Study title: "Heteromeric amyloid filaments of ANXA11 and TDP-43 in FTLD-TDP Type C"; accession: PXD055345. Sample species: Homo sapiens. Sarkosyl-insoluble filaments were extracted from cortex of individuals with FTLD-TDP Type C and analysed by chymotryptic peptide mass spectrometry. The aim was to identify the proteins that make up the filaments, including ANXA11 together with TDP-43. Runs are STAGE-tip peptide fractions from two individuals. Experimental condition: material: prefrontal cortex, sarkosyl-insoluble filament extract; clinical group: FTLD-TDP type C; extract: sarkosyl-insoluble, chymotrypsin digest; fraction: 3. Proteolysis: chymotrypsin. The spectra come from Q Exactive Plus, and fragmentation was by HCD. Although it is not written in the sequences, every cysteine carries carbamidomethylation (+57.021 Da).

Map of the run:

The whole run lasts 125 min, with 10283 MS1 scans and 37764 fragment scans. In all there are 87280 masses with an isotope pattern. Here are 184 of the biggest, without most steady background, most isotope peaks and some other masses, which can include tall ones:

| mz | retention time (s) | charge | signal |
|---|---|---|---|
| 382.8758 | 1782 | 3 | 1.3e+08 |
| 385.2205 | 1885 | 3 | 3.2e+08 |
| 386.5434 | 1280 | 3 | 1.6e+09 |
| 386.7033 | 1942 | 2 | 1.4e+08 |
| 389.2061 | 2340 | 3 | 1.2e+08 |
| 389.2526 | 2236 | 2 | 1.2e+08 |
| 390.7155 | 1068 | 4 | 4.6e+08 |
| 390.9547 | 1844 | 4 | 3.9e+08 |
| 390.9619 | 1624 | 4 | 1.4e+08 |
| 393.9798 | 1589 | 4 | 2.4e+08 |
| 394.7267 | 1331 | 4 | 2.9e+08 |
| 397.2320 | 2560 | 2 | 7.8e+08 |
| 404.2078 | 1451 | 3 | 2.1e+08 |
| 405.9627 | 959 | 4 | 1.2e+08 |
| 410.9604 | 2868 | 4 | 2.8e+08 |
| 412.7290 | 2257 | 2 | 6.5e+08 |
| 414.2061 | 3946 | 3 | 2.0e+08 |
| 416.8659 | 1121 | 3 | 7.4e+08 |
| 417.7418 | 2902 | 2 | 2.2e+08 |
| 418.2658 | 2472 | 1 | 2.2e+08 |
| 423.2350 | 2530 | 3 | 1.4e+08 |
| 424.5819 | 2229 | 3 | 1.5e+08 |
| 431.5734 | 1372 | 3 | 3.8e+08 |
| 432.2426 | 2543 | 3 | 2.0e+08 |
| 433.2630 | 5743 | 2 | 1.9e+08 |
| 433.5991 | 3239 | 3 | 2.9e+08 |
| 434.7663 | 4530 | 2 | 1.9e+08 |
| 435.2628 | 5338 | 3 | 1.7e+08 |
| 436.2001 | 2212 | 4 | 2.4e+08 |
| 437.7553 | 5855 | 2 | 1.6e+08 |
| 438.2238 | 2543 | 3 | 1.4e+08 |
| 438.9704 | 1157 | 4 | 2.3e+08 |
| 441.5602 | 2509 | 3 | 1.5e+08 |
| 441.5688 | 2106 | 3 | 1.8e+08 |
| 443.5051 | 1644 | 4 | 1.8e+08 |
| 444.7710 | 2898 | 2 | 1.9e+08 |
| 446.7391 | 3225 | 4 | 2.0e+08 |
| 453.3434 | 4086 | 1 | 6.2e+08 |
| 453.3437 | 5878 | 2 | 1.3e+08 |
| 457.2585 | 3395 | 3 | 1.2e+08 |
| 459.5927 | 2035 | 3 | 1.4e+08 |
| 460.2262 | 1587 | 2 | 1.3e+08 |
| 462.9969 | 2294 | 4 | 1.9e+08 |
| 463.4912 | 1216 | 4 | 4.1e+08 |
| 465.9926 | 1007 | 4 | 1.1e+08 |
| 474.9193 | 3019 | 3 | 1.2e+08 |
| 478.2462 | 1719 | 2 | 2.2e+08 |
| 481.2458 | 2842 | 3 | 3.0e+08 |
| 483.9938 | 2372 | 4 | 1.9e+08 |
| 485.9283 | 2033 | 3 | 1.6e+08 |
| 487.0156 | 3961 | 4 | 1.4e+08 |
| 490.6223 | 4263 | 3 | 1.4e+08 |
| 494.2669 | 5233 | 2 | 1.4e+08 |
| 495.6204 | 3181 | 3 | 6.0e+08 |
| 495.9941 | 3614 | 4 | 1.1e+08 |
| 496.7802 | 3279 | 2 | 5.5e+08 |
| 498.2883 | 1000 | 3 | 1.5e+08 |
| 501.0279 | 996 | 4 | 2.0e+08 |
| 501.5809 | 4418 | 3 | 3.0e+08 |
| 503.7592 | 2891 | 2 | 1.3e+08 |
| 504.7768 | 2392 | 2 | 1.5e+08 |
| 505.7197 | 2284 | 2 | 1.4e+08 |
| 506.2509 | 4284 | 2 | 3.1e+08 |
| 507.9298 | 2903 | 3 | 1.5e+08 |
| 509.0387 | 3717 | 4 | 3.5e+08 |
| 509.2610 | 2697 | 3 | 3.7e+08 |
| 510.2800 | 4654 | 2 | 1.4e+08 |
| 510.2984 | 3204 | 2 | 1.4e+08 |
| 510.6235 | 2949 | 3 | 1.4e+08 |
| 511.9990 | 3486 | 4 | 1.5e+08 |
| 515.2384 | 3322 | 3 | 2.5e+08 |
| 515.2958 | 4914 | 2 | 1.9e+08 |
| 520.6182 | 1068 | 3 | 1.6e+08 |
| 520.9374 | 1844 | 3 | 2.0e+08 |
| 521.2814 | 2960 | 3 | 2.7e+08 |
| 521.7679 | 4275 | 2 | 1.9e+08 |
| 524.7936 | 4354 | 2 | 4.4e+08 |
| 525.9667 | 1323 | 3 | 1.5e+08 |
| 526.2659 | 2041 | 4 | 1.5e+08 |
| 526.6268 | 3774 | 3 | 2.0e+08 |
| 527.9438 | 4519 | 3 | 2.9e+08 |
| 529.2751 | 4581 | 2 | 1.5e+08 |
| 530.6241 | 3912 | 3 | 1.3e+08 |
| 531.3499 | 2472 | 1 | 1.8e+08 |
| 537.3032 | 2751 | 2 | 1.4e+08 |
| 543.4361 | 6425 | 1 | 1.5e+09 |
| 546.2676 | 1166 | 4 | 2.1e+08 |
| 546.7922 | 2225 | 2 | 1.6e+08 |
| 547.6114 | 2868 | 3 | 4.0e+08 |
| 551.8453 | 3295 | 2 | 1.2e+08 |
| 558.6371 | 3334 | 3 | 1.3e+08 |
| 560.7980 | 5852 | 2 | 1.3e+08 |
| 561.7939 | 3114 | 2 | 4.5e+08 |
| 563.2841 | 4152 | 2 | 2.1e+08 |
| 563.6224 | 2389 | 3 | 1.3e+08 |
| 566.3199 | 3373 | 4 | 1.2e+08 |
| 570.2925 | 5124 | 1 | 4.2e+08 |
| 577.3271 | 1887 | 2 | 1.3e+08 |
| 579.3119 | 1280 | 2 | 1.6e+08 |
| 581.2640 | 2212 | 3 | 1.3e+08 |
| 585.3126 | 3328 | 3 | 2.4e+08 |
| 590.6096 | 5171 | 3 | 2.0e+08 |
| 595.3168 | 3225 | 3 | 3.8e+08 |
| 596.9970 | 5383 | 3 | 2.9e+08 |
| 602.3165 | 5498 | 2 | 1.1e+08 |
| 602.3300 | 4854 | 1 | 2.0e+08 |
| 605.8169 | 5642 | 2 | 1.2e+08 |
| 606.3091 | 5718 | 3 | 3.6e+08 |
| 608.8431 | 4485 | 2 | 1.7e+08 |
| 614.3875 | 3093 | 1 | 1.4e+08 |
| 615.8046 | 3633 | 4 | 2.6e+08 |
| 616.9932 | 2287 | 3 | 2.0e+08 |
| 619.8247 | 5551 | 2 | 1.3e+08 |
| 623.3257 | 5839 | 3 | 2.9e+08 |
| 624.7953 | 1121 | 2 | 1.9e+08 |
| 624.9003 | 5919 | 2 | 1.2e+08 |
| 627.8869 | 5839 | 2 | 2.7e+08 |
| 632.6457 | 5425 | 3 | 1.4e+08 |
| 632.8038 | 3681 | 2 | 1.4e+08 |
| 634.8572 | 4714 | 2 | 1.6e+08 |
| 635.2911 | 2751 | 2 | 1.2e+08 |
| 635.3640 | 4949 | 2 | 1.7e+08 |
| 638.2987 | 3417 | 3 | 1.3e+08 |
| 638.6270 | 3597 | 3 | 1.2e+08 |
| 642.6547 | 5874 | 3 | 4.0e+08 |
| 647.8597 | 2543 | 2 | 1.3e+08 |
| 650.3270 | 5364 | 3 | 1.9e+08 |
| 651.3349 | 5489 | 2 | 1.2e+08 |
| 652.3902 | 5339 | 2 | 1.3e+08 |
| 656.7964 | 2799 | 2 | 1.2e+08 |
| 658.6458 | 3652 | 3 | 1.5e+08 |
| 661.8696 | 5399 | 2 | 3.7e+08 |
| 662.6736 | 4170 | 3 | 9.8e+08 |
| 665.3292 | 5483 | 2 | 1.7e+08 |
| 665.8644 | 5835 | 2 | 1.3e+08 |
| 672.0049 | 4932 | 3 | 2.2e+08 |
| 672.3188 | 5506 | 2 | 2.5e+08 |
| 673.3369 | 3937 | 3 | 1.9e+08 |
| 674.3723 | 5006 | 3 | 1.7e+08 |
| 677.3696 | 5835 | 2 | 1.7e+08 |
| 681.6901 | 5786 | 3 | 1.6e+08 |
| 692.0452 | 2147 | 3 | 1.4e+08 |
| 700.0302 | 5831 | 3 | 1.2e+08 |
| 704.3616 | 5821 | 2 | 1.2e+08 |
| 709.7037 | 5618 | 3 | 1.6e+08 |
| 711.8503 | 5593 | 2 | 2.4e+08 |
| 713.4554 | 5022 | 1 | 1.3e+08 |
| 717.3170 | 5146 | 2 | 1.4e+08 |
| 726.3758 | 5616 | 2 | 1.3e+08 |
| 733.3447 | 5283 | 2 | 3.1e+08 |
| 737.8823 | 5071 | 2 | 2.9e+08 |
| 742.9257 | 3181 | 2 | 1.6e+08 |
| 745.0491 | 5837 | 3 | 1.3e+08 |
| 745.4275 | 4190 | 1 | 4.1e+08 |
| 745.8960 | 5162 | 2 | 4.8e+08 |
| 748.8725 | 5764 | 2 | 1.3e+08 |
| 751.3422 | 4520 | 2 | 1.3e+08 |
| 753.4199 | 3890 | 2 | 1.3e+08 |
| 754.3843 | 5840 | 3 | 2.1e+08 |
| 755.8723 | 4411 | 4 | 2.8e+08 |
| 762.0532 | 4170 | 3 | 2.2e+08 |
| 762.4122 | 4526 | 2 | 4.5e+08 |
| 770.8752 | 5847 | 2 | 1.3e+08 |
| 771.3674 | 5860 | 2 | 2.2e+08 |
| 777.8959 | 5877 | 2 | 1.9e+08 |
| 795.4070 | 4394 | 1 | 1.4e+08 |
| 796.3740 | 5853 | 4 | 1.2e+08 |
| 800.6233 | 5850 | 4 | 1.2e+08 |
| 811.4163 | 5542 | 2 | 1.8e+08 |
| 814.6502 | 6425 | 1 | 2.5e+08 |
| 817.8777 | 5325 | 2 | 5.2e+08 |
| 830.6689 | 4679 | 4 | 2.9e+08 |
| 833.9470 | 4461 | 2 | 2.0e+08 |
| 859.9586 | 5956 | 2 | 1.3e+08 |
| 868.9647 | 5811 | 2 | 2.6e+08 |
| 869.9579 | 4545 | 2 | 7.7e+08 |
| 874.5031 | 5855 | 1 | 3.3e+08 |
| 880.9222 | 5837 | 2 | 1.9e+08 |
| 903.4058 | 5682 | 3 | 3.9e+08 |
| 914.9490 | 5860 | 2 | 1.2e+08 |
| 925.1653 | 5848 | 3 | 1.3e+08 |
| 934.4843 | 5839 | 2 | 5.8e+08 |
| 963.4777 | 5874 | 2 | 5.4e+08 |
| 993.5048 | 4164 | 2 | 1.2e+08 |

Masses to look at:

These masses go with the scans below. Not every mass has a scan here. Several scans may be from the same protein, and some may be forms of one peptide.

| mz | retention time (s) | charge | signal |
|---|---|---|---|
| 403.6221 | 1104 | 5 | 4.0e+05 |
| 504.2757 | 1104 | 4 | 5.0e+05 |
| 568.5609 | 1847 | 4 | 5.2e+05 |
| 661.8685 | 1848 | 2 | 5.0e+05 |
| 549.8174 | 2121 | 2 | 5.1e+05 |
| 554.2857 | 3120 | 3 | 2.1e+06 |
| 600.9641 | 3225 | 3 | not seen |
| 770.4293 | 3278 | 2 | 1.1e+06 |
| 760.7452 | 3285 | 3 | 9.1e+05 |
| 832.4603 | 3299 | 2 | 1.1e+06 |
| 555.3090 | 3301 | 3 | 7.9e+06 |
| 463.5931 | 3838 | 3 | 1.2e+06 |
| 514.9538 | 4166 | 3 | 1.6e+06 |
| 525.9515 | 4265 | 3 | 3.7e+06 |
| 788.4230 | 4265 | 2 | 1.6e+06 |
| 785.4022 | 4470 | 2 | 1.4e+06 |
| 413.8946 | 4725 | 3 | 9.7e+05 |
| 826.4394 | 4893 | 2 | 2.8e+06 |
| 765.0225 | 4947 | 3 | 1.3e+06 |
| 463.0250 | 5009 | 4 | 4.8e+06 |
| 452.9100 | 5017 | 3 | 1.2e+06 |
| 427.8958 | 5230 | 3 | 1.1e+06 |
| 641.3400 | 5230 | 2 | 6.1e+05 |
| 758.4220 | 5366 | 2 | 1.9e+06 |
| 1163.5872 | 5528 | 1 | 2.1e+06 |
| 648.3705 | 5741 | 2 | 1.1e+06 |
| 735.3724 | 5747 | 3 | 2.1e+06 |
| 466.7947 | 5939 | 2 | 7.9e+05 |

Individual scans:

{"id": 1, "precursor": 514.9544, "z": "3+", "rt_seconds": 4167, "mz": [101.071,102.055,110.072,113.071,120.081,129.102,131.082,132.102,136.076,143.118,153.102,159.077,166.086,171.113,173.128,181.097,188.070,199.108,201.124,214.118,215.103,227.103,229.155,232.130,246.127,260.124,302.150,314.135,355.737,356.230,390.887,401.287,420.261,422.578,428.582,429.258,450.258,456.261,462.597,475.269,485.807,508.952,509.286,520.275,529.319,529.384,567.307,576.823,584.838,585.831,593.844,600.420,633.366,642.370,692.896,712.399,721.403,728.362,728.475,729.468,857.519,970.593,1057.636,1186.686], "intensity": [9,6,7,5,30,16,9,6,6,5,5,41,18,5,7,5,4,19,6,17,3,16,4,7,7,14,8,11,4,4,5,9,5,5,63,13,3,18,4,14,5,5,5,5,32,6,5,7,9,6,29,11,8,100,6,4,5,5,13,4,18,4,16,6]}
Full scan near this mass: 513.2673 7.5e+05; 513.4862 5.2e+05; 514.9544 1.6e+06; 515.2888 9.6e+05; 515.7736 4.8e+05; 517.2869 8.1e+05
What it could be:
1. TGTPESIEQAKRLL | high
Protein: Far upstream element-binding protein 3 (FUBP3, Q96I24)
Interpreted peaks: 642.37 = y11^2+, 428.58 = y11^3+, 159.08 = b2, 529.32 = y9^2+, 593.84 = y10^2+, 199.11 = int TP, 857.52 = y7, 1057.64 = y9, 227.10 = int PE, 260.12 = b3, 728.48 = y6, 429.26 = y7^2+, 600.42 = y5, 314.14 = int PES, 584.84 = y10-H2O^2+, 401.29 = y3, 131.08 = a2, 101.07 = imm. Q, 633.37 = y11-H2O^2+, 173.13 = int SI-CO, 232.13 = a3, 102.06 = imm. E, 132.10 = y1, 201.12 = int SI, 692.90 = y12^2+, 529.38 = y4, 1186.69 = y10, 509.29 = precursor-NH3^3+, 420.26 = y7-H2O^2+, 171.11 = int TP-CO, 721.40 = y13^2+, 181.10 = int TP-H2O, 508.95 = precursor-H2O^3+, 485.81 = y8^2+, 712.40 = y13-H2O^2+, 356.23 = y6-NH3^2+, 970.59 = y8

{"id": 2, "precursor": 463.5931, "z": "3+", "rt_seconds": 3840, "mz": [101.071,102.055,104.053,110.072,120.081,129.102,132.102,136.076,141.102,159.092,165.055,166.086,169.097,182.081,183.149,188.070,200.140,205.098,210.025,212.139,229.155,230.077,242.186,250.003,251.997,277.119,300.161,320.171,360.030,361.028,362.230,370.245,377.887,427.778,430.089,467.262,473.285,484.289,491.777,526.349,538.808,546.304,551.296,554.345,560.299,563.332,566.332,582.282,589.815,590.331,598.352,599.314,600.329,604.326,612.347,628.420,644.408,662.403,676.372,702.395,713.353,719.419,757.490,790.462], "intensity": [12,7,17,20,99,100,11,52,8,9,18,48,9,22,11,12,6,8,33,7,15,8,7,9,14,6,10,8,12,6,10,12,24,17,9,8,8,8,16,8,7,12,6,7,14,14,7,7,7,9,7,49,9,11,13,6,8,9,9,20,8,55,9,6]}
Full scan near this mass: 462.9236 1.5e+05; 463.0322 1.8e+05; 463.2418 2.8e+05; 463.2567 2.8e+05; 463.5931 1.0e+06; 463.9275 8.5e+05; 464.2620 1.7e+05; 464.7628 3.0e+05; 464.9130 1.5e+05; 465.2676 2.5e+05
What it could be:
1. KIQNDAGVRIQF | high
Protein: Far upstream element-binding protein 3 (FUBP3, Q96I24) (or a close relative)
Interpreted peaks: 120.08 = imm. F, 719.42 = y6, 599.31 = b5, 166.09 = y1, 702.40 = y6-NH3, 491.78 = b9^2+, 563.33 = y4, 612.35 = b11^2+, 101.07 = imm. Q, 546.30 = y4-NH3, 370.25 = b3, 300.16 = b5^2+, 662.40 = y5, 484.29 = b4, 467.26 = b4-NH3, 582.28 = b5-NH3, 242.19 = b2, 790.46 = y7, 277.12 = y2-NH3

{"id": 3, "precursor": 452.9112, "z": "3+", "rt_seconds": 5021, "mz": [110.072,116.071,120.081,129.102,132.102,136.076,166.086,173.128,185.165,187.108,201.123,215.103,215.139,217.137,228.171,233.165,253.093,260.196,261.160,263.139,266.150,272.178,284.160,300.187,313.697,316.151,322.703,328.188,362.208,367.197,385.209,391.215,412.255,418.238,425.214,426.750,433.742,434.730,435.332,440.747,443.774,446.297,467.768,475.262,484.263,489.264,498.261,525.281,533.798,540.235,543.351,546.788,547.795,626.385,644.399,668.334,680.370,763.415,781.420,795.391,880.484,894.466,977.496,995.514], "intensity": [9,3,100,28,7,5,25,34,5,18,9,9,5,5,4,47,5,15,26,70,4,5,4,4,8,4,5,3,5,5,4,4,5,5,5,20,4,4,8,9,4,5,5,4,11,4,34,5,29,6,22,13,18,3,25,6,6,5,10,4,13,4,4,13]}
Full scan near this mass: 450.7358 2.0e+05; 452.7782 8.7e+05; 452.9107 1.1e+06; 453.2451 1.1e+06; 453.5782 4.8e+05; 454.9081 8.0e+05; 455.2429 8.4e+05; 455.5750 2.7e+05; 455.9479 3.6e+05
What it could be:
1. SLDHSKLVDVPF | high
Protein: Amyloid beta precursor protein binding family B member 1 (APBB1, O00213)
Interpreted peaks: 120.08 = imm. F, 263.14 = y2, 498.26 = b9^2+, 173.13 = a2, 166.09 = y1, 187.11 = int VD-CO, 547.80 = b10^2+, 995.51 = b9, 880.48 = b8, 781.42 = b7, 440.75 = b8^2+, 201.12 = b2, 110.07 = imm. H, 215.10 = int VD, 668.33 = b6, 540.24 = b5, 763.42 = b7-H2O, 253.09 = int DH, 362.21 = y3, 977.50 = b9-H2O, 391.22 = b7^2+, 316.15 = b3, 328.19 = int LVD

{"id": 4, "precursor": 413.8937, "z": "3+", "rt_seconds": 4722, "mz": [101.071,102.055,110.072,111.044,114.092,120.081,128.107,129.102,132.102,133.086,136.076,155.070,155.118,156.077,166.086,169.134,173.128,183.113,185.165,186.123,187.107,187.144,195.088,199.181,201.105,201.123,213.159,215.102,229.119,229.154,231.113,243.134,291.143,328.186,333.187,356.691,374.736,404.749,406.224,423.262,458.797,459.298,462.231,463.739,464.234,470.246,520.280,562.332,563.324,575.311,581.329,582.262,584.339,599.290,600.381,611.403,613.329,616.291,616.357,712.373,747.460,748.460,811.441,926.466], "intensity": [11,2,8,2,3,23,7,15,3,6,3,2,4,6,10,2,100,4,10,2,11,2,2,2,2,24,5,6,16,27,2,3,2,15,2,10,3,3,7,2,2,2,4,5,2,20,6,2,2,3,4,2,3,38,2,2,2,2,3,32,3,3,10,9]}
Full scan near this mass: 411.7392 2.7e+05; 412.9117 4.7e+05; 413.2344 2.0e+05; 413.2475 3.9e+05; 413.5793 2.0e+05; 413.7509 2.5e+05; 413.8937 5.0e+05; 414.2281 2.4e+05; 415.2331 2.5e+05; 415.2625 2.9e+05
What it could be:
1. TVLDVLEGRTH | high
Protein: von Willebrand factor A domain-containing protein 8 (VWA8, A3KMH1)
Interpreted peaks: 173.13 = a2, 599.29 = y5, 712.37 = y6, 201.12 = b2, 470.25 = y4, 229.12 = int LD, 328.19 = int VLD, 187.11 = int DV-CO, 356.69 = y6^2+, 185.17 = int VL-CO, 811.44 = y7, 926.47 = y8, 110.07 = imm. H, 406.22 = y7^2+, 156.08 = y1, 215.10 = int DV, 520.28 = y9^2+, 213.16 = int VL, 463.74 = y8^2+, 183.11 = b2-H2O, 243.13 = int LE, 102.06 = imm. E, 582.26 = y5-NH3, 291.14 = y5-H2O^2+

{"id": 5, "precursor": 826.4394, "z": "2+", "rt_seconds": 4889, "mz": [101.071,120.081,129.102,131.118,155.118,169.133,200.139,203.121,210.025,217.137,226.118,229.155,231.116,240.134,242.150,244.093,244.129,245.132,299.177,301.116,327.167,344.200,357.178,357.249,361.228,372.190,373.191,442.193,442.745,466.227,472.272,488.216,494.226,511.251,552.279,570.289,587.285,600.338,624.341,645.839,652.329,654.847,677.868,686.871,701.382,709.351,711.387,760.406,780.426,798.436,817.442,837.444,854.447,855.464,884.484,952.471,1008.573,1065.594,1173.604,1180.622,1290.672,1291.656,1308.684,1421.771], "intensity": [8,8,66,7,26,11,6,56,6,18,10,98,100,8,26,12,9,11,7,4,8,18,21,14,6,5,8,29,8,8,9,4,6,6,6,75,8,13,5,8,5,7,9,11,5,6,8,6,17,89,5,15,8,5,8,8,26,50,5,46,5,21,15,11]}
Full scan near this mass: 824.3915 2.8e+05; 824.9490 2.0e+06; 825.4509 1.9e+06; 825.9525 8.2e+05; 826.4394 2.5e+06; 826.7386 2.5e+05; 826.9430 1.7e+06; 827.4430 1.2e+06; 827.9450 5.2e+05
What it could be:
1. VMIQDGPLPTGADKPL | high
Protein: Far upstream element-binding protein 3 (FUBP3, Q96I24)
Interpreted peaks: 231.12 = b2, 229.16 = y2, 798.44 = y8, 570.29 = int PTGADK, 203.12 = a2, 1065.59 = y11, 442.19 = int PTGAD, 1008.57 = y10, 242.15 = int IQ, 1291.66 = y13-NH3, 357.18 = int IQD, 217.14 = int MI-CO, 344.20 = b3, 780.43 = y8-H2O, 1308.68 = y13, 357.25 = y3, 600.34 = y6, 244.09 = int QD, 245.13 = int MI, 1421.77 = y14, 472.27 = y4, 244.13 = int DK, 645.84 = y13-H2O^2+, 373.19 = int MIQ, 854.45 = b8, 327.17 = int PTGA, 711.39 = y14^2+, 101.07 = imm. Q, 587.29 = b5, 654.85 = y13^2+, 1290.67 = y13-H2O, 817.44 = precursor-H2O^2+, 701.38 = y7, 372.19 = int GADK, 488.22 = int MIQD, 301.12 = int QDG

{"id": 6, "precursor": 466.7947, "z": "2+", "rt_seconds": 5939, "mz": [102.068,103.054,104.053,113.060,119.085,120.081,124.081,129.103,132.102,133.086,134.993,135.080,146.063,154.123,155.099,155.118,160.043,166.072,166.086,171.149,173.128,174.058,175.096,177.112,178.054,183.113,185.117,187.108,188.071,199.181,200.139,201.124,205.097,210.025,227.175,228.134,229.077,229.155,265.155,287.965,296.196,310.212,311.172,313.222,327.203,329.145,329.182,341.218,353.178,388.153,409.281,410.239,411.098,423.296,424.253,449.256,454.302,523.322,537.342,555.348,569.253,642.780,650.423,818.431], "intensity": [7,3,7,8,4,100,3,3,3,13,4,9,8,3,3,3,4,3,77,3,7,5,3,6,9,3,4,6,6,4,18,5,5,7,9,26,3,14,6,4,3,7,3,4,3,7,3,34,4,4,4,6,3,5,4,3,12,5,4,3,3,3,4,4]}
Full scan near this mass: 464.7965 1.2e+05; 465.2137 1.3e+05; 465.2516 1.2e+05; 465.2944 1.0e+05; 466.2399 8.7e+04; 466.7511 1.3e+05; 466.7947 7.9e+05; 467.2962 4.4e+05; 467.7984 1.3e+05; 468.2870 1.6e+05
What it could be:
1. NLLTLLVF | low
2. NLILLTVF | very low
3. VAGTIILVF | very low
The evidence is split between these peptides.
Interpreted peaks under the best match: 120.08 = imm. F, 166.09 = y1, 341.22 = b3, 228.13 = b2, 200.14 = a2, 227.18 = int LL, 265.16 = y2, 199.18 = int LL-CO, 537.34 = b5-H2O, 650.42 = b6-H2O, 313.22 = a3, 424.25 = b4-H2O, 555.35 = b5

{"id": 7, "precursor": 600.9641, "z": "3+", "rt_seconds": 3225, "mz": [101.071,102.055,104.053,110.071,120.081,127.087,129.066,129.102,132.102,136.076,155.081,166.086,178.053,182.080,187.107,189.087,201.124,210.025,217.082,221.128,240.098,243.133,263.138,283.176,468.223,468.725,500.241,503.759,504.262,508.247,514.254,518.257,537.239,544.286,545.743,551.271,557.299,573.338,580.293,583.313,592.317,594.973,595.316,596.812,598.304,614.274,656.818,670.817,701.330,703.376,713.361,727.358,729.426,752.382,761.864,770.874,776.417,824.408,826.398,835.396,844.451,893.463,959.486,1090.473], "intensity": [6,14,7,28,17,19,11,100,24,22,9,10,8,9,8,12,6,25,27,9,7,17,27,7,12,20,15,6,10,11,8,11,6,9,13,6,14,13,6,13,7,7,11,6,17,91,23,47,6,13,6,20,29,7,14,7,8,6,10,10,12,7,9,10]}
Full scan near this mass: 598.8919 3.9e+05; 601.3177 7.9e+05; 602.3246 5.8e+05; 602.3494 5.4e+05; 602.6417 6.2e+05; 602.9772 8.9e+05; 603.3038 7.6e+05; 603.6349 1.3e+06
What it could be:
1. GPPDRCQHAAHIISEL | fairly high
Protein: Far upstream element-binding protein 3 (FUBP3, Q96I24)
Interpreted peaks: 614.27 = b11^2+, 670.82 = b12^2+, 110.07 = imm. H, 132.10 = y1, 727.36 = b13^2+, 127.09 = a2, 243.13 = y2-H2O, 102.06 = imm. E, 761.86 = b14-H2O^2+, 545.74 = b10^2+, 835.40 = b15^2+, 1090.47 = b10, 826.40 = b15-H2O^2+, 155.08 = b2, 770.87 = b14^2+, 101.07 = imm. Q

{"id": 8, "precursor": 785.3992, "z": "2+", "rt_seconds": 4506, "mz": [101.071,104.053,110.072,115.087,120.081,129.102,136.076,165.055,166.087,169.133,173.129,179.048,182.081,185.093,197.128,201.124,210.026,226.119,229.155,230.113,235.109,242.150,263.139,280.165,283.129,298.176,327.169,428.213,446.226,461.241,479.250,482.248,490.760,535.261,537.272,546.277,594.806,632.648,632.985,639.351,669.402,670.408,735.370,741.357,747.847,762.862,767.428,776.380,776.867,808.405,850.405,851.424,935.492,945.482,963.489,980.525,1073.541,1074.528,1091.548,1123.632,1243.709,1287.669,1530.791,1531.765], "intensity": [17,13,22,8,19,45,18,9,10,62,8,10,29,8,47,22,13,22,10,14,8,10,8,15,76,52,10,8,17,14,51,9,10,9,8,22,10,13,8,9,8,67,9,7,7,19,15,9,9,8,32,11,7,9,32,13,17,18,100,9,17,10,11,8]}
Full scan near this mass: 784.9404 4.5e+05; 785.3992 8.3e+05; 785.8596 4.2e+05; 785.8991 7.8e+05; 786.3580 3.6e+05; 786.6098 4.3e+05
What it could be:
1. SPVNHSLDLQPVTY | high
Protein: Mothers against decapentaplegic homolog 2 (SMAD2, Q15796)
Interpreted peaks: 1091.55 = b10, 283.13 = y2, 169.13 = int PV-CO, 298.18 = int PVT, 479.25 = y4, 197.13 = int PV, 850.41 = b8, 963.49 = b9, 182.08 = y1, 546.28 = b10^2+, 226.12 = int QP, 201.12 = int SL, 110.07 = imm. H, 136.08 = imm. Y, 1074.53 = b10-NH3, 101.07 = imm. Q, 1073.54 = b10-H2O, 280.17 = int PVT-H2O, 461.24 = y4-H2O, 1287.67 = b12, 594.81 = b11^2+, 242.15 = int LQ, 945.48 = b9-H2O, 535.26 = b5, 482.25 = b9^2+, 537.27 = b10-H2O^2+, 173.13 = int SL-CO, 185.09 = b2, 935.49 = a9

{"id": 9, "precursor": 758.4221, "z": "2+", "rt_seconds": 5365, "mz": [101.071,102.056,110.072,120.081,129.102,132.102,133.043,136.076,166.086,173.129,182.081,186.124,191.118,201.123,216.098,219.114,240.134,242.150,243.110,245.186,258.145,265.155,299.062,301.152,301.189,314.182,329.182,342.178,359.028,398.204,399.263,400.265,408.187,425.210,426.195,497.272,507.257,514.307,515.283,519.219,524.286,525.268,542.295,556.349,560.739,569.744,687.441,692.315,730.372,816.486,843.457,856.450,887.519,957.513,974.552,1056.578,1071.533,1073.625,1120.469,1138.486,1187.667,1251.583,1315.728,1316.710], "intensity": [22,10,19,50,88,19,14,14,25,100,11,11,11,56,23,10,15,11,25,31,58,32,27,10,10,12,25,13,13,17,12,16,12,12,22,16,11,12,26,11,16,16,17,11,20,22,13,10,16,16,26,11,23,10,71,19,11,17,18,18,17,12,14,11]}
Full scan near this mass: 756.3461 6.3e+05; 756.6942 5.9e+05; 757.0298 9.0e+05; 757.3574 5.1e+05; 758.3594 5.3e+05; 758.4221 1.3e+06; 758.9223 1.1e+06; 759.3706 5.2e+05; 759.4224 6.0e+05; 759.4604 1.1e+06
What it could be:
1. SIGANVSAEKVSQLL | high
Protein: von Willebrand factor A domain-containing protein 8 (VWA8, A3KMH1)
Interpreted peaks: 173.13 = a2, 974.55 = y9, 258.15 = b3, 201.12 = b2, 245.19 = y2, 243.11 = int GAN, 329.18 = b4, 216.10 = int SQ, 887.52 = y8, 426.20 = b5-NH3, 101.07 = imm. Q, 132.10 = y1, 1056.58 = b11, 542.30 = b6, 1073.63 = y10, 1187.67 = y11, 816.49 = y7, 524.29 = b6-H2O, 525.27 = b6-NH3, 240.13 = b3-H2O, 1315.73 = y13, 342.18 = int GANV, 687.44 = y6, 242.15 = int QL, 102.06 = imm. E, 301.19 = a4, 301.15 = int NVS

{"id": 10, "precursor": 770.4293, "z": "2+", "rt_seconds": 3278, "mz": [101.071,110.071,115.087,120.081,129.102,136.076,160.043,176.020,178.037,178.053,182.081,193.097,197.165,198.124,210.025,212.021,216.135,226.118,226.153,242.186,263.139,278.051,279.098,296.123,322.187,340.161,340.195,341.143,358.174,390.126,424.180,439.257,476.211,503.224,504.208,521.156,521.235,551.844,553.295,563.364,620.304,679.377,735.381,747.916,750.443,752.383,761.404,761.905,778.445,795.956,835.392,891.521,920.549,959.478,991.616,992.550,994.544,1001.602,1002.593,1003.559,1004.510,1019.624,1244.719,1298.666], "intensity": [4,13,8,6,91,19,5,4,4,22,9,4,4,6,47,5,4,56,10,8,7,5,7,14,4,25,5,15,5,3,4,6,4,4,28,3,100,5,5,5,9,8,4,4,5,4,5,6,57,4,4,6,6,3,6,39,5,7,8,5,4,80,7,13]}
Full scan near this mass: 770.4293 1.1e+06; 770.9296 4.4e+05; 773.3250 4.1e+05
What it could be:
1. KIPKNPELVPQNY | high
Protein: von Willebrand factor A domain-containing protein 8 (VWA8, A3KMH1)
Interpreted peaks: 521.24 = y4, 1019.62 = b9, 504.21 = y4-NH3, 340.16 = int PQN, 136.08 = imm. Y, 341.14 = int NPE, 296.12 = y2, 1298.67 = y11, 182.08 = y1, 620.30 = y5, 679.38 = int PKNPEL, 242.19 = b2, 1002.59 = b9-NH3, 279.10 = y2-NH3, 1244.72 = b11, 1001.60 = b9-H2O, 920.55 = b8, 761.91 = precursor-NH3^2+, 439.26 = int PELV, 340.20 = int PKN, 563.36 = b5-H2O, 503.22 = y4-H2O, 101.07 = imm. Q, 424.18 = y3, 959.48 = y8

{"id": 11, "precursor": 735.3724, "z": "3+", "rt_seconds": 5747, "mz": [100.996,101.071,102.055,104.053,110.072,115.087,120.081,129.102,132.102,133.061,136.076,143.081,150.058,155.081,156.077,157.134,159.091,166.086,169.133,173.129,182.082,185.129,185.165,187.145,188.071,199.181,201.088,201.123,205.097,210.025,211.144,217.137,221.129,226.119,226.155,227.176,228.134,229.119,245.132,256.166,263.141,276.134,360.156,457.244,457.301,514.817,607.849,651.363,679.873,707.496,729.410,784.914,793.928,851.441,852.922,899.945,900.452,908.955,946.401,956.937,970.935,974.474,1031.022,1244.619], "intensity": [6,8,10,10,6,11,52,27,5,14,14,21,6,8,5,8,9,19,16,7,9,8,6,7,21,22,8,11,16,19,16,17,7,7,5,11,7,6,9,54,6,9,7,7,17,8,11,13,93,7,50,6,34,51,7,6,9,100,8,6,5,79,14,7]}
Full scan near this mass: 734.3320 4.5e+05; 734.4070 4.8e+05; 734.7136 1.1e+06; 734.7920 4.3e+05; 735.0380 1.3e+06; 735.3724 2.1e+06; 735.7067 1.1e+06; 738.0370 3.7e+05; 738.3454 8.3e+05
What it could be:
1. AALMDDEVGSGEDLLRAARTL via the M+1 peak | high
Protein: Talin-2 (TLN2, Q9Y4G6)
Interpreted peaks: 908.96 = y17^2+, 679.87 = y13^2+, 974.47 = y18^2+, 256.17 = b3, 851.44 = y16^2+, 729.41 = y14^2+, 793.93 = y15^2+, 199.18 = int LL-CO, 143.08 = b2, 217.14 = int LM-CO, 457.30 = y8^2+, 1031.02 = y19^2+, 651.36 = y12^2+, 201.12 = int EV-CO, 227.18 = int LL, 607.85 = y11^2+, 115.09 = a2, 104.05 = imm. M, 102.06 = imm. E, 900.45 = y17-H2O^2+ isotope, 245.13 = int LM, 157.13 = int AL-CO, 185.13 = int AL, 514.82 = y9^2+, 360.16 = int LMD, 229.12 = int EV, 899.95 = y17-H2O^2+, 132.10 = y1

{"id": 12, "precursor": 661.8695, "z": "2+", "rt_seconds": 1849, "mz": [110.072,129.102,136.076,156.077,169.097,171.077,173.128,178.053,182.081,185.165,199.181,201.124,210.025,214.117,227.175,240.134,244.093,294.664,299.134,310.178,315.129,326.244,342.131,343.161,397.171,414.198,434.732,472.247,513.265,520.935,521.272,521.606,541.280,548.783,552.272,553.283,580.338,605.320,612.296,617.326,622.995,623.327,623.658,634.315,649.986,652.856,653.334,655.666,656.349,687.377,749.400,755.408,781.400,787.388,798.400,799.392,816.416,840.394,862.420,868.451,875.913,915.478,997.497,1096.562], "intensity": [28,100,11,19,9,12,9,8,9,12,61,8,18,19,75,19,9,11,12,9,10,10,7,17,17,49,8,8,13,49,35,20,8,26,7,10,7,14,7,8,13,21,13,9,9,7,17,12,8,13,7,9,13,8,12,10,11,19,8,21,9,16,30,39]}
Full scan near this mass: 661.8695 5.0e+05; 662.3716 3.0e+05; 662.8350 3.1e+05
What it could be:
1. LLVESKTNQKY | high
Protein: von Willebrand factor A domain-containing protein 8 (VWA8, A3KMH1)
Interpreted peaks: 227.18 = b2, 199.18 = a2, 1096.56 = y9, 997.50 = y8, 548.78 = y9^2+, 868.45 = y7, 653.33 = y5, 605.32 = y10^2+, 136.08 = imm. Y, 326.24 = b3, 310.18 = y2, 182.08 = y1, 434.73 = y7^2+, 472.25 = int KTNQ, 652.86 = precursor-H2O^2+, 552.27 = y4

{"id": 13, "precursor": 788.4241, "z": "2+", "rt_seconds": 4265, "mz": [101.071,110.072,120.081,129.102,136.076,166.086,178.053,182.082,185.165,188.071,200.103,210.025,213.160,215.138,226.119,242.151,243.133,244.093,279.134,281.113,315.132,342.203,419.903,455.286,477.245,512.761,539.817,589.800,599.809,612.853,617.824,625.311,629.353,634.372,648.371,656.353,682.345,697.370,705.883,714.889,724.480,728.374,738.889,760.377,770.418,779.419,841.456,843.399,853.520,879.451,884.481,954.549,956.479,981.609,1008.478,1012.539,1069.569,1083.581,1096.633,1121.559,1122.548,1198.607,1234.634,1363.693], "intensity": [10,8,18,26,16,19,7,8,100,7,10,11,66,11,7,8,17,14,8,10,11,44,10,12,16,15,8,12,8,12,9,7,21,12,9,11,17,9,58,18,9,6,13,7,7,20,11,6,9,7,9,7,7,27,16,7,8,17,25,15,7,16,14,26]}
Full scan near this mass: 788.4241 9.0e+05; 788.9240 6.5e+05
What it could be:
1. VLEIIREKDQADF | high
Protein: Far upstream element-binding protein 3 (FUBP3, Q96I24)
Interpreted peaks: 185.17 = a2, 213.16 = b2, 705.88 = b12^2+, 342.20 = b3, 981.61 = b8, 1363.69 = y11, 1096.63 = b9, 779.42 = precursor-H2O^2+, 166.09 = y1, 120.08 = imm. F, 243.13 = int LE, 682.35 = y11^2+, 1008.48 = y8, 1121.56 = y9, 244.09 = int DQ, 1234.63 = y10, 738.89 = y12^2+, 612.85 = b10^2+, 455.29 = b4, 315.13 = int DQA, 215.14 = int LE-CO, 281.11 = y2, 101.07 = imm. Q, 200.10 = int QA, 648.37 = b11^2+, 724.48 = b6, 697.37 = b12-NH3^2+, 617.82 = y10^2+, 853.52 = b7, 539.82 = b9-H2O^2+

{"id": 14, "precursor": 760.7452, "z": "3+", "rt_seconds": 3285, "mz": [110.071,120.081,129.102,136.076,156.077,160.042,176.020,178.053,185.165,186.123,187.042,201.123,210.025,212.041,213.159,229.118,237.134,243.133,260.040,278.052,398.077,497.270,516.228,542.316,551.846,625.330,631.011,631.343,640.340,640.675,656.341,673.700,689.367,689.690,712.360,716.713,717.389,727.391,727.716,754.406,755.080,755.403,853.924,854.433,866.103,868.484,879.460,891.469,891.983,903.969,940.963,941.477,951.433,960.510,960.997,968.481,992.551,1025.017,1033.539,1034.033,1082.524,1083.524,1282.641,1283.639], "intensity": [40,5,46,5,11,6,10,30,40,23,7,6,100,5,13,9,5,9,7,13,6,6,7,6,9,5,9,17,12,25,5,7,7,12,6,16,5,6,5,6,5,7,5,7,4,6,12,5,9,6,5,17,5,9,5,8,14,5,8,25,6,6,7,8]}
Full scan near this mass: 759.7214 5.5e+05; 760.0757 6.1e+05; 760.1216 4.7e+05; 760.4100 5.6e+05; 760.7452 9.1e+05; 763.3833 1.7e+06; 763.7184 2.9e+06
What it could be:
1. VIGKGGENIKSINQQSGAHVEL via the M+2 peak | high
Protein: Far upstream element-binding protein 3 (FUBP3, Q96I24)
Interpreted peaks: 185.17 = a2, 110.07 = imm. H, 1034.03 = y20^2+ isotope, 213.16 = b2, 243.13 = y2-H2O, 1033.54 = y20^2+, 968.48 = y9, 1283.64 = y12 isotope, 755.40 = b8, 1282.64 = y12, 903.97 = y17-NH3^2+, 712.36 = y7, 754.41 = precursor-NH3^3+, 497.27 = y4, 868.48 = b9, 542.32 = b11^2+, 1083.52 = y10 isotope, 1082.52 = y10, 1025.02 = y20-NH3^2+, 891.47 = b18^2+, 625.33 = y6, 940.96 = y18^2+

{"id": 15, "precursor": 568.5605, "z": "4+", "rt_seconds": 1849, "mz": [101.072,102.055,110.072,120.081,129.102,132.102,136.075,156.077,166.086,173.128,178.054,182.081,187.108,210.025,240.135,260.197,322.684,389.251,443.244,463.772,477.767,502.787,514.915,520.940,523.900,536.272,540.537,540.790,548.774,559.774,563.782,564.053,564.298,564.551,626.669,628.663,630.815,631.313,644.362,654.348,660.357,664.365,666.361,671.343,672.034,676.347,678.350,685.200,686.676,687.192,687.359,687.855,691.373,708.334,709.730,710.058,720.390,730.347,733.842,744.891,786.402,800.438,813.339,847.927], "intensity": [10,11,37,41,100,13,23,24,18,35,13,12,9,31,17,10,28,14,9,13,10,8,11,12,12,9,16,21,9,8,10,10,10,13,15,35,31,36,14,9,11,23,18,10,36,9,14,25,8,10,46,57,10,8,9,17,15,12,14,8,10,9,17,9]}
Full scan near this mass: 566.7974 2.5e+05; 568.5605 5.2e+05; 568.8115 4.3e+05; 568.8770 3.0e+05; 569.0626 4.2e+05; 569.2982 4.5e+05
What it could be:
1. GSLGNIHHKPGGGQVEVKSEKL | medium
Protein: Microtubule-associated protein tau (MAPT, P10636), if the peptide is right
Interpreted peaks: 110.07 = imm. H, 672.03 = y19^3+, 664.37 = y13^2+, 540.79 = b11-H2O^2+, 710.06 = y20^3+ isotope, 240.14 = b3-H2O, 720.39 = b15^2+, 132.10 = y1, 564.55 = precursor-NH3^4+ isotope, 102.06 = imm. E, 101.07 = imm. Q, 564.30 = precursor-NH3^4+, 671.34 = b20^3+, 564.05 = precursor-H2O^4+, 260.20 = y2, 709.73 = y20^3+, 443.24 = y13^3+

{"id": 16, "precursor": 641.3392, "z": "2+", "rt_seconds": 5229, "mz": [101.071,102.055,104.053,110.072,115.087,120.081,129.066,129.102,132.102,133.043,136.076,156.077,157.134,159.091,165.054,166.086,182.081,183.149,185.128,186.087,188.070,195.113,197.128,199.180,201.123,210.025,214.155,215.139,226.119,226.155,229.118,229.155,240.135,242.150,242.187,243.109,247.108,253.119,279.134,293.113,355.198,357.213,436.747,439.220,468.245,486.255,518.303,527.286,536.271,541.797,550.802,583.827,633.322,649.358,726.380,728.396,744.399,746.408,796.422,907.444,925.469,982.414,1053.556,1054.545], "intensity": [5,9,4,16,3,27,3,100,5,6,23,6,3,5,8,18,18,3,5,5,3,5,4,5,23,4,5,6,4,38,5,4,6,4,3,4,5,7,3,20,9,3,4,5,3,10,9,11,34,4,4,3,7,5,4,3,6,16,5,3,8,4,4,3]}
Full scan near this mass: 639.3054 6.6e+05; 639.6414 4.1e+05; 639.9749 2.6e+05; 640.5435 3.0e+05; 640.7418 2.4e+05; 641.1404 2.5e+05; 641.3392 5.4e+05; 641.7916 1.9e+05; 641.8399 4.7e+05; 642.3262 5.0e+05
What it could be:
1. DLKEFLPKEY | high
Protein: Talin-2 (TLN2, Q9Y4G6)
Interpreted peaks: 226.16 = int PK, 536.27 = y4, 120.08 = imm. F, 136.08 = imm. Y, 201.12 = a2, 293.11 = y2-H2O, 182.08 = y1, 746.41 = b6, 527.29 = y8^2+, 486.26 = b4, 355.20 = int PKE, 102.06 = imm. E, 925.47 = y7, 633.32 = b5, 439.22 = y3, 649.36 = y5, 796.42 = y6, 229.12 = b2, 541.80 = b9-H2O^2+, 550.80 = b9^2+, 1053.56 = y8, 468.25 = b4-H2O, 242.19 = int LK, 728.40 = b6-H2O, 357.21 = b3, 583.83 = y9^2+

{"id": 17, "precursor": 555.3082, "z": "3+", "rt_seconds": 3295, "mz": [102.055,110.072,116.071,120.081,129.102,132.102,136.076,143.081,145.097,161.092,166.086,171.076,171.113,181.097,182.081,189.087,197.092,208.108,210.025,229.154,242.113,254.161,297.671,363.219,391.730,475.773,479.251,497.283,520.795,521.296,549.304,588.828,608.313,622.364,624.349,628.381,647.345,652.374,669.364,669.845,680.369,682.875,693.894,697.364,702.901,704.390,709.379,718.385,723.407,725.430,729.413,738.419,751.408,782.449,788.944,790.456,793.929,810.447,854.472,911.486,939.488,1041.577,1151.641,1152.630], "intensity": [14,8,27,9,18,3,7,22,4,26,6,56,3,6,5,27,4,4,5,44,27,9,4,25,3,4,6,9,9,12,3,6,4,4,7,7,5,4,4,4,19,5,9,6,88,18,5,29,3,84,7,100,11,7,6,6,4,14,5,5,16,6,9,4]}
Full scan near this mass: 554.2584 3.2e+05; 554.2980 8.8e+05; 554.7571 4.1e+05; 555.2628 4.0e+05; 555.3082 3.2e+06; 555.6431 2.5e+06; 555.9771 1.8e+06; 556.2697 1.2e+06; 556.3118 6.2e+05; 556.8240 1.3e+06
What it could be:
1. STAPRPSLEPTRAAPL | high
Protein: [Pyruvate dehydrogenase (acetyl-transferring)] kinase isozyme 3, mitochondrial (PDK3, Q15120)
Interpreted peaks: 738.42 = y14^2+, 702.90 = y13^2+, 725.43 = y7, 171.08 = b2-H2O, 229.15 = y2, 718.39 = b14^2+, 189.09 = b2, 242.11 = b3-H2O, 161.09 = a2, 363.22 = y7^2+, 143.08 = int AA, 680.37 = int PRPSLE, 939.49 = b9, 102.06 = imm. E, 810.45 = b8, 1151.64 = y11, 254.16 = int PR, 497.28 = int PTRAA, 693.89 = y13-H2O^2+, 729.41 = y14-H2O^2+, 628.38 = y6, 782.45 = a8, 788.94 = y15^2+, 697.36 = b7, 647.35 = b12^2+, 854.47 = y8, 709.38 = b14-H2O^2+, 669.36 = a7, 475.77 = y9-NH3^2+, 132.10 = y1, 549.30 = precursor-H2O^3+

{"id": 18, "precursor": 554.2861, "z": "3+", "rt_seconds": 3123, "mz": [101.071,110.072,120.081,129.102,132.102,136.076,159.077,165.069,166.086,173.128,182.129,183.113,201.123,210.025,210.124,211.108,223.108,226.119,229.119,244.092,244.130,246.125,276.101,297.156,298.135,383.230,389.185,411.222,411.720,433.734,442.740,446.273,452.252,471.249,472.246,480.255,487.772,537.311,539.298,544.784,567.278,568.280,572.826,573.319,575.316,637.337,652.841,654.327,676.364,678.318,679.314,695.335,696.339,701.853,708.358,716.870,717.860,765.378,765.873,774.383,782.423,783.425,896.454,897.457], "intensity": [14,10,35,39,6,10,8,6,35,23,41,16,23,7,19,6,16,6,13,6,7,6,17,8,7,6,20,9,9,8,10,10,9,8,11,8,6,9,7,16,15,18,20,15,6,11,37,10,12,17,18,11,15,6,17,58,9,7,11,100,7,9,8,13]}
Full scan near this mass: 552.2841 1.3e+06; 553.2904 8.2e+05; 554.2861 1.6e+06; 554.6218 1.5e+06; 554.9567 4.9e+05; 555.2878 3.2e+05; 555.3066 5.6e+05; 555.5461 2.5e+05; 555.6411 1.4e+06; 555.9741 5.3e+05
What it could be:
1. IDQCAVRAATEGRTL | high
Protein: von Willebrand factor A domain-containing protein 8 (VWA8, A3KMH1)
Interpreted peaks: 774.38 = y14^2+, 716.87 = y13^2+, 652.84 = y12^2+, 201.12 = a2, 572.83 = y11^2+, 708.36 = y13-NH3^2+, 101.07 = imm. Q, 229.12 = b2, 676.36 = y6, 765.87 = y14-NH3^2+, 446.27 = y4, 537.31 = y10^2+, 244.13 = int AAT, 765.38 = b14^2+, 132.10 = y1, 226.12 = int AAT-H2O, 575.32 = y5, 487.77 = y9^2+, 211.11 = b2-H2O

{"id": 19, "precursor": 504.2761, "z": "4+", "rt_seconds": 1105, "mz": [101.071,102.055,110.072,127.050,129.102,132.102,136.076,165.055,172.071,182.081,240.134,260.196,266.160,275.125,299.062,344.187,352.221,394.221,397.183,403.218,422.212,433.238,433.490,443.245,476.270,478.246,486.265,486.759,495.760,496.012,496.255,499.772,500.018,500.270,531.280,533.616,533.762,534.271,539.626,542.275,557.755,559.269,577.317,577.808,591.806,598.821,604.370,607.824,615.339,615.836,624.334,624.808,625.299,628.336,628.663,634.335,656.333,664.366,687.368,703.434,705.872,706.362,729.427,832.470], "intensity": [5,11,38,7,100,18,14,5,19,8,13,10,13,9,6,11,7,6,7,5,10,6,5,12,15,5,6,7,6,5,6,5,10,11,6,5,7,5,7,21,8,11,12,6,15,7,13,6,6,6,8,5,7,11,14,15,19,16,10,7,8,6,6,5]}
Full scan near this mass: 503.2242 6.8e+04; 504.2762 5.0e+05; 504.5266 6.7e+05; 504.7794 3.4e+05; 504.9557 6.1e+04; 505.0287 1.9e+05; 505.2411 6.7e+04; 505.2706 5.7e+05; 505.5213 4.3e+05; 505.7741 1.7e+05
What it could be:
1. GNIHHKPGGGQVEVKSEKL | high
Protein: Microtubule-associated protein tau (MAPT, P10636)
Interpreted peaks: 110.07 = imm. H, 542.28 = b11^2+, 172.07 = b2, 656.33 = b13^2+, 132.10 = y1, 664.37 = y13^2+, 476.27 = y4, 591.81 = b12^2+, 266.16 = int HK, 604.37 = y5, 443.25 = y13^3+, 577.32 = y16^3+, 559.27 = b5, 500.27 = int HHKP, 102.06 = imm. E, 344.19 = b6^2+, 628.34 = b18^3+, 422.21 = b4, 500.02 = precursor-NH3^4+, 687.37 = b6, 260.20 = y2, 275.13 = int HH, 705.87 = b14^2+, 352.22 = y6^2+, 703.43 = y6, 533.76 = b11-NH3^2+, 397.18 = int PGGGQ, 496.26 = int PGGGQV, 394.22 = a4, 615.84 = y12^2+, 531.28 = a5, 433.24 = y16^4+, 832.47 = y7, 499.77 = precursor-H2O^4+, 478.25 = b10^2+, 403.22 = int HHK, 433.49 = y16^4+ isotope, 101.07 = imm. Q

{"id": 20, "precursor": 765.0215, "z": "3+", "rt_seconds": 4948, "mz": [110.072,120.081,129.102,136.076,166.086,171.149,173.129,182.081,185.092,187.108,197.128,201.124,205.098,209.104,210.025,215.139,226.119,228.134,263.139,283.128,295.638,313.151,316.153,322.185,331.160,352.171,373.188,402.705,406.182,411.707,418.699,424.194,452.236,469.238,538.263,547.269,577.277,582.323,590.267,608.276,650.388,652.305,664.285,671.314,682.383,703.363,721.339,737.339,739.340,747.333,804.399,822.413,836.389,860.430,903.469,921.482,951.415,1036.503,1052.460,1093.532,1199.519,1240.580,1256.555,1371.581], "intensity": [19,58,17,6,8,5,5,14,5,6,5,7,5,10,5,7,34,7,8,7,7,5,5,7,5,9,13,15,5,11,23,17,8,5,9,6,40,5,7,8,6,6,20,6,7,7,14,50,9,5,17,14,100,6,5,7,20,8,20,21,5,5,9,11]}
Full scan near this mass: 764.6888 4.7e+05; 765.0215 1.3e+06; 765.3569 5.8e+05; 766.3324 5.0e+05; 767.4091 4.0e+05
What it could be:
1. HASQPSLTVDGFTDPSNSERF via the M+1 peak | high
Protein: Mothers against decapentaplegic homolog 2 (SMAD2, Q15796)
Interpreted peaks: 836.39 = y7, 120.08 = imm. F, 226.12 = y3^2+, 418.70 = y7^2+, 1093.53 = b11, 951.42 = y8, 1052.46 = y9, 110.07 = imm. H, 804.40 = b8-H2O, 424.19 = b4, 402.71 = b8-H2O^2+, 721.34 = y6-H2O, 822.41 = b8, 411.71 = b8^2+, 1371.58 = y12, 209.10 = b2, 739.34 = y6, 1256.56 = y11, 538.26 = y4, 1036.50 = b10, 166.09 = y1, 452.24 = b9-H2O^2+, 608.28 = b6, 921.48 = b9, 201.12 = int SL, 703.36 = b7-H2O, 295.64 = b6-H2O^2+, 322.19 = y2, 590.27 = b6-H2O, 215.14 = int LT, 547.27 = b11^2+, 652.31 = y5, 671.31 = b13^2+, 185.09 = int PS, 205.10 = int GF, 406.18 = b4-H2O, 903.47 = b9-H2O, 313.15 = int SQP, 316.15 = int TVD, 1199.52 = y10, 1240.58 = b12, 173.13 = int SL-CO, 197.13 = int LT-H2O

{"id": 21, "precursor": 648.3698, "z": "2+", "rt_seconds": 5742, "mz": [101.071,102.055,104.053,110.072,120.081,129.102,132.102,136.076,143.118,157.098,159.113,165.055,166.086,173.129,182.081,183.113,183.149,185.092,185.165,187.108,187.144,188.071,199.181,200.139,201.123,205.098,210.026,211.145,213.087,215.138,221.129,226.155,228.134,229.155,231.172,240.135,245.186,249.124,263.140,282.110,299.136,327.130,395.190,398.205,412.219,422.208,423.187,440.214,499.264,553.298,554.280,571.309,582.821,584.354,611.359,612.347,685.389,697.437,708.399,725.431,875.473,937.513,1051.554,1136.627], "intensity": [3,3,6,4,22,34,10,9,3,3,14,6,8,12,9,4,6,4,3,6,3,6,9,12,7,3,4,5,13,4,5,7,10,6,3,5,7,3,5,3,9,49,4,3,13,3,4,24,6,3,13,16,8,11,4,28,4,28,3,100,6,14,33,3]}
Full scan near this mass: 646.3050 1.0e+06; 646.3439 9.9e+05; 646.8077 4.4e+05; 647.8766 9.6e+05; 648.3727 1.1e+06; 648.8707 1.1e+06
What it could be:
1. REVNLLPDNLL | high
Protein: [Pyruvate dehydrogenase (acetyl-transferring)] kinase isozyme 3, mitochondrial (PDK3, Q15120)
Interpreted peaks: 725.43 = b6, 327.13 = int PDN, 1051.55 = b9, 697.44 = a6, 612.35 = b5, 440.21 = int LPDN, 571.31 = y5, 937.51 = b8, 554.28 = y5-NH3, 584.35 = a5, 132.10 = y1, 582.82 = b10^2+, 245.19 = y2, 499.26 = b4, 102.06 = imm. E, 553.30 = y5-H2O, 708.40 = b6-NH3

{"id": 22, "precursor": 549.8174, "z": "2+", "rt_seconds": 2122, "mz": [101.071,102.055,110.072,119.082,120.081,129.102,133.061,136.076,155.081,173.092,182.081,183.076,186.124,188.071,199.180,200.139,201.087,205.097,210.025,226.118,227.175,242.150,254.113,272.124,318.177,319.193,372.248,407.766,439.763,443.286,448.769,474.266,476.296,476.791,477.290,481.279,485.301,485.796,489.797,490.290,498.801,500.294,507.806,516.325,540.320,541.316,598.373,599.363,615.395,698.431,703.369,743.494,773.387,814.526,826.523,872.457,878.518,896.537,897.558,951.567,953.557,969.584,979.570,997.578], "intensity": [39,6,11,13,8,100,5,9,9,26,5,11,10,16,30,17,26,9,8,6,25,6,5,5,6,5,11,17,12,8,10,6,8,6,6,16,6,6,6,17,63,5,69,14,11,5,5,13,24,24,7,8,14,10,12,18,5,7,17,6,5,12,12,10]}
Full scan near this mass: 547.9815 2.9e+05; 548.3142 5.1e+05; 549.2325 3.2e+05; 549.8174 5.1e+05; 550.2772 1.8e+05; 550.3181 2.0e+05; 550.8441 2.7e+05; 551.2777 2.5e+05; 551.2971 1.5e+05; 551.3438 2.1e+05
What it could be:
1. LLVGNQGVGKN | fairly high
Protein: von Willebrand factor A domain-containing protein 8 (VWA8, A3KMH1)
Interpreted peaks: 101.07 = imm. Q, 199.18 = a2, 227.18 = b2, 872.46 = y9, 773.39 = y8, 318.18 = y3, 474.27 = y5, 133.06 = y1

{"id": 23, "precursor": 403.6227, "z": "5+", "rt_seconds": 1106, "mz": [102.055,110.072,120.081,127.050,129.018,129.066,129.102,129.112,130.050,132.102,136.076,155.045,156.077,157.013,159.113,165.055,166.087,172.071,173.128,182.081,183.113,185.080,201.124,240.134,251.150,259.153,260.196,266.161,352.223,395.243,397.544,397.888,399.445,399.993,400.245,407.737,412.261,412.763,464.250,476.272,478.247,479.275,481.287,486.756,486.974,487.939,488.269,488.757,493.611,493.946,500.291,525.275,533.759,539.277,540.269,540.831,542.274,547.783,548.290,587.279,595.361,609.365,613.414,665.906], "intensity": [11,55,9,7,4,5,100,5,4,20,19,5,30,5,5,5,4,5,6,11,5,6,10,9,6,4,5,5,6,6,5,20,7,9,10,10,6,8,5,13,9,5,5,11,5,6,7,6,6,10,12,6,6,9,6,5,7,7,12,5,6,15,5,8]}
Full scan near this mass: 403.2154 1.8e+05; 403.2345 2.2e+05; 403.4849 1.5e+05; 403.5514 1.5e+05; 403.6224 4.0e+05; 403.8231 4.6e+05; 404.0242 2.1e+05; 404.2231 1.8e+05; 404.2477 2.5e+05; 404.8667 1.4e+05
The same neutral mass as scan 19, at another charge and at about the same time. The peaks in common include that scan's b2, b10^2+, b11^2+, y1, y2, y4 and y6^2+.
What it could be:
1. GNIHHKPGGGQVEVKSEKL | fairly high
Protein: Microtubule-associated protein tau (MAPT, P10636)
Interpreted peaks: 110.07 = imm. H, 132.10 = y1, 476.27 = y4, 102.06 = imm. E, 407.74 = y7-H2O^2+, 478.25 = b10^2+, 542.27 = b11^2+, 352.22 = y6^2+, 533.76 = b11-NH3^2+, 260.20 = y2, 172.07 = b2, 155.05 = b2-NH3

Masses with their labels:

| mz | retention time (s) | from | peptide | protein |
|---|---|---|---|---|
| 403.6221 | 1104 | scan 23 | GNIHHKPGGGQVEVKSEKL | MAPT |
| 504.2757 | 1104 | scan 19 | GNIHHKPGGGQVEVKSEKL | MAPT |
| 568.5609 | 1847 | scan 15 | GSLGNIHHKPGGGQVEVKSEKL (uncertain) | MAPT, if the peptide is right |
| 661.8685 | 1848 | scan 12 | LLVESKTNQKY | VWA8 |
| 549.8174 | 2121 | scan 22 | LLVGNQGVGKN | VWA8 |
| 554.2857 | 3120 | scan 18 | IDQCAVRAATEGRTL | VWA8 |
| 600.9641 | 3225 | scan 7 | GPPDRCQHAAHIISEL | FUBP3 |
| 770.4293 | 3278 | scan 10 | KIPKNPELVPQNY | VWA8 |
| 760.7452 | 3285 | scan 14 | VIGKGGENIKSINQQSGAHVEL via the M+2 peak | FUBP3 |
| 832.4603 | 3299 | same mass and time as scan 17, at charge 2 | STAPRPSLEPTRAAPL | PDK3 |
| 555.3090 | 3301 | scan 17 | STAPRPSLEPTRAAPL | PDK3 |
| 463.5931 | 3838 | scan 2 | KIQNDAGVRIQF | FUBP3 (or a close relative) |
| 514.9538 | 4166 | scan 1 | TGTPESIEQAKRLL | FUBP3 |
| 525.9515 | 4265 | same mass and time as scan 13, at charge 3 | VLEIIREKDQADF | FUBP3 |
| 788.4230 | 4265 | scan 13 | VLEIIREKDQADF | FUBP3 |
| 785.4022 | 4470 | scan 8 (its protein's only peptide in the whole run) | SPVNHSLDLQPVTY | SMAD2 (rests on one peptide) |
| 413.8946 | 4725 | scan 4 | TVLDVLEGRTH | VWA8 |
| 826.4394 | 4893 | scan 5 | VMIQDGPLPTGADKPL | FUBP3 |
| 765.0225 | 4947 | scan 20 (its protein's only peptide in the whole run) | HASQPSLTVDGFTDPSNSERF via the M+1 peak | SMAD2 (rests on one peptide) |
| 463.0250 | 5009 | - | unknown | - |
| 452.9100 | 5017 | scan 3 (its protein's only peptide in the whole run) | SLDHSKLVDVPF | APBB1 (rests on one peptide) |
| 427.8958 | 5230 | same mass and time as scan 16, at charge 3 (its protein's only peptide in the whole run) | DLKEFLPKEY | TLN2 (rests on one peptide) |
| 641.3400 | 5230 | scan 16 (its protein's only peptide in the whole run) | DLKEFLPKEY | TLN2 (rests on one peptide) |
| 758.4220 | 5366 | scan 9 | SIGANVSAEKVSQLL | VWA8 |
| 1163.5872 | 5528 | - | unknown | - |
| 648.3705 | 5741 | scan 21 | REVNLLPDNLL | PDK3 |
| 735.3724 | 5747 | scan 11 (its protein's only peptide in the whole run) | AALMDDEVGSGEDLLRAARTL via the M+1 peak | TLN2 (rests on one peptide) |
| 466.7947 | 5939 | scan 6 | NLLTLLVF (uncertain) | - |

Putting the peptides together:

- Scans 1, 2, 5, 7, 13 and 14: 6 peptides of Far upstream element-binding protein 3 (FUBP3, Q96I24). These scans cover residues 128-141, 197-212, 228-240, 278-289, 305-320 and 369-390 of its 572 residues. 1 of the peptides could also come from a close relative.
- Scans 4, 9, 10, 12, 18 and 22: 6 peptides of von Willebrand factor A domain-containing protein 8 (VWA8, A3KMH1). These scans cover residues 68-80, 159-173, 280-294, 778-788, 1251-1261 and 1281-1291 of its 1905 residues.
- Scans 8 and 20: 2 peptides of Mothers against decapentaplegic homolog 2 (SMAD2, Q15796). These scans cover residues 255-268 and 291-311 of its 467 residues.
- Scans 11 and 16: 2 peptides of Talin-2 (TLN2, Q9Y4G6). These scans cover residues 263-272 and 598-618 of its 2542 residues.
- Scans 17 and 21: 2 peptides of [Pyruvate dehydrogenase (acetyl-transferring)] kinase isozyme 3, mitochondrial (PDK3, Q15120). These scans cover residues 62-72 and 306-321 of its 406 residues.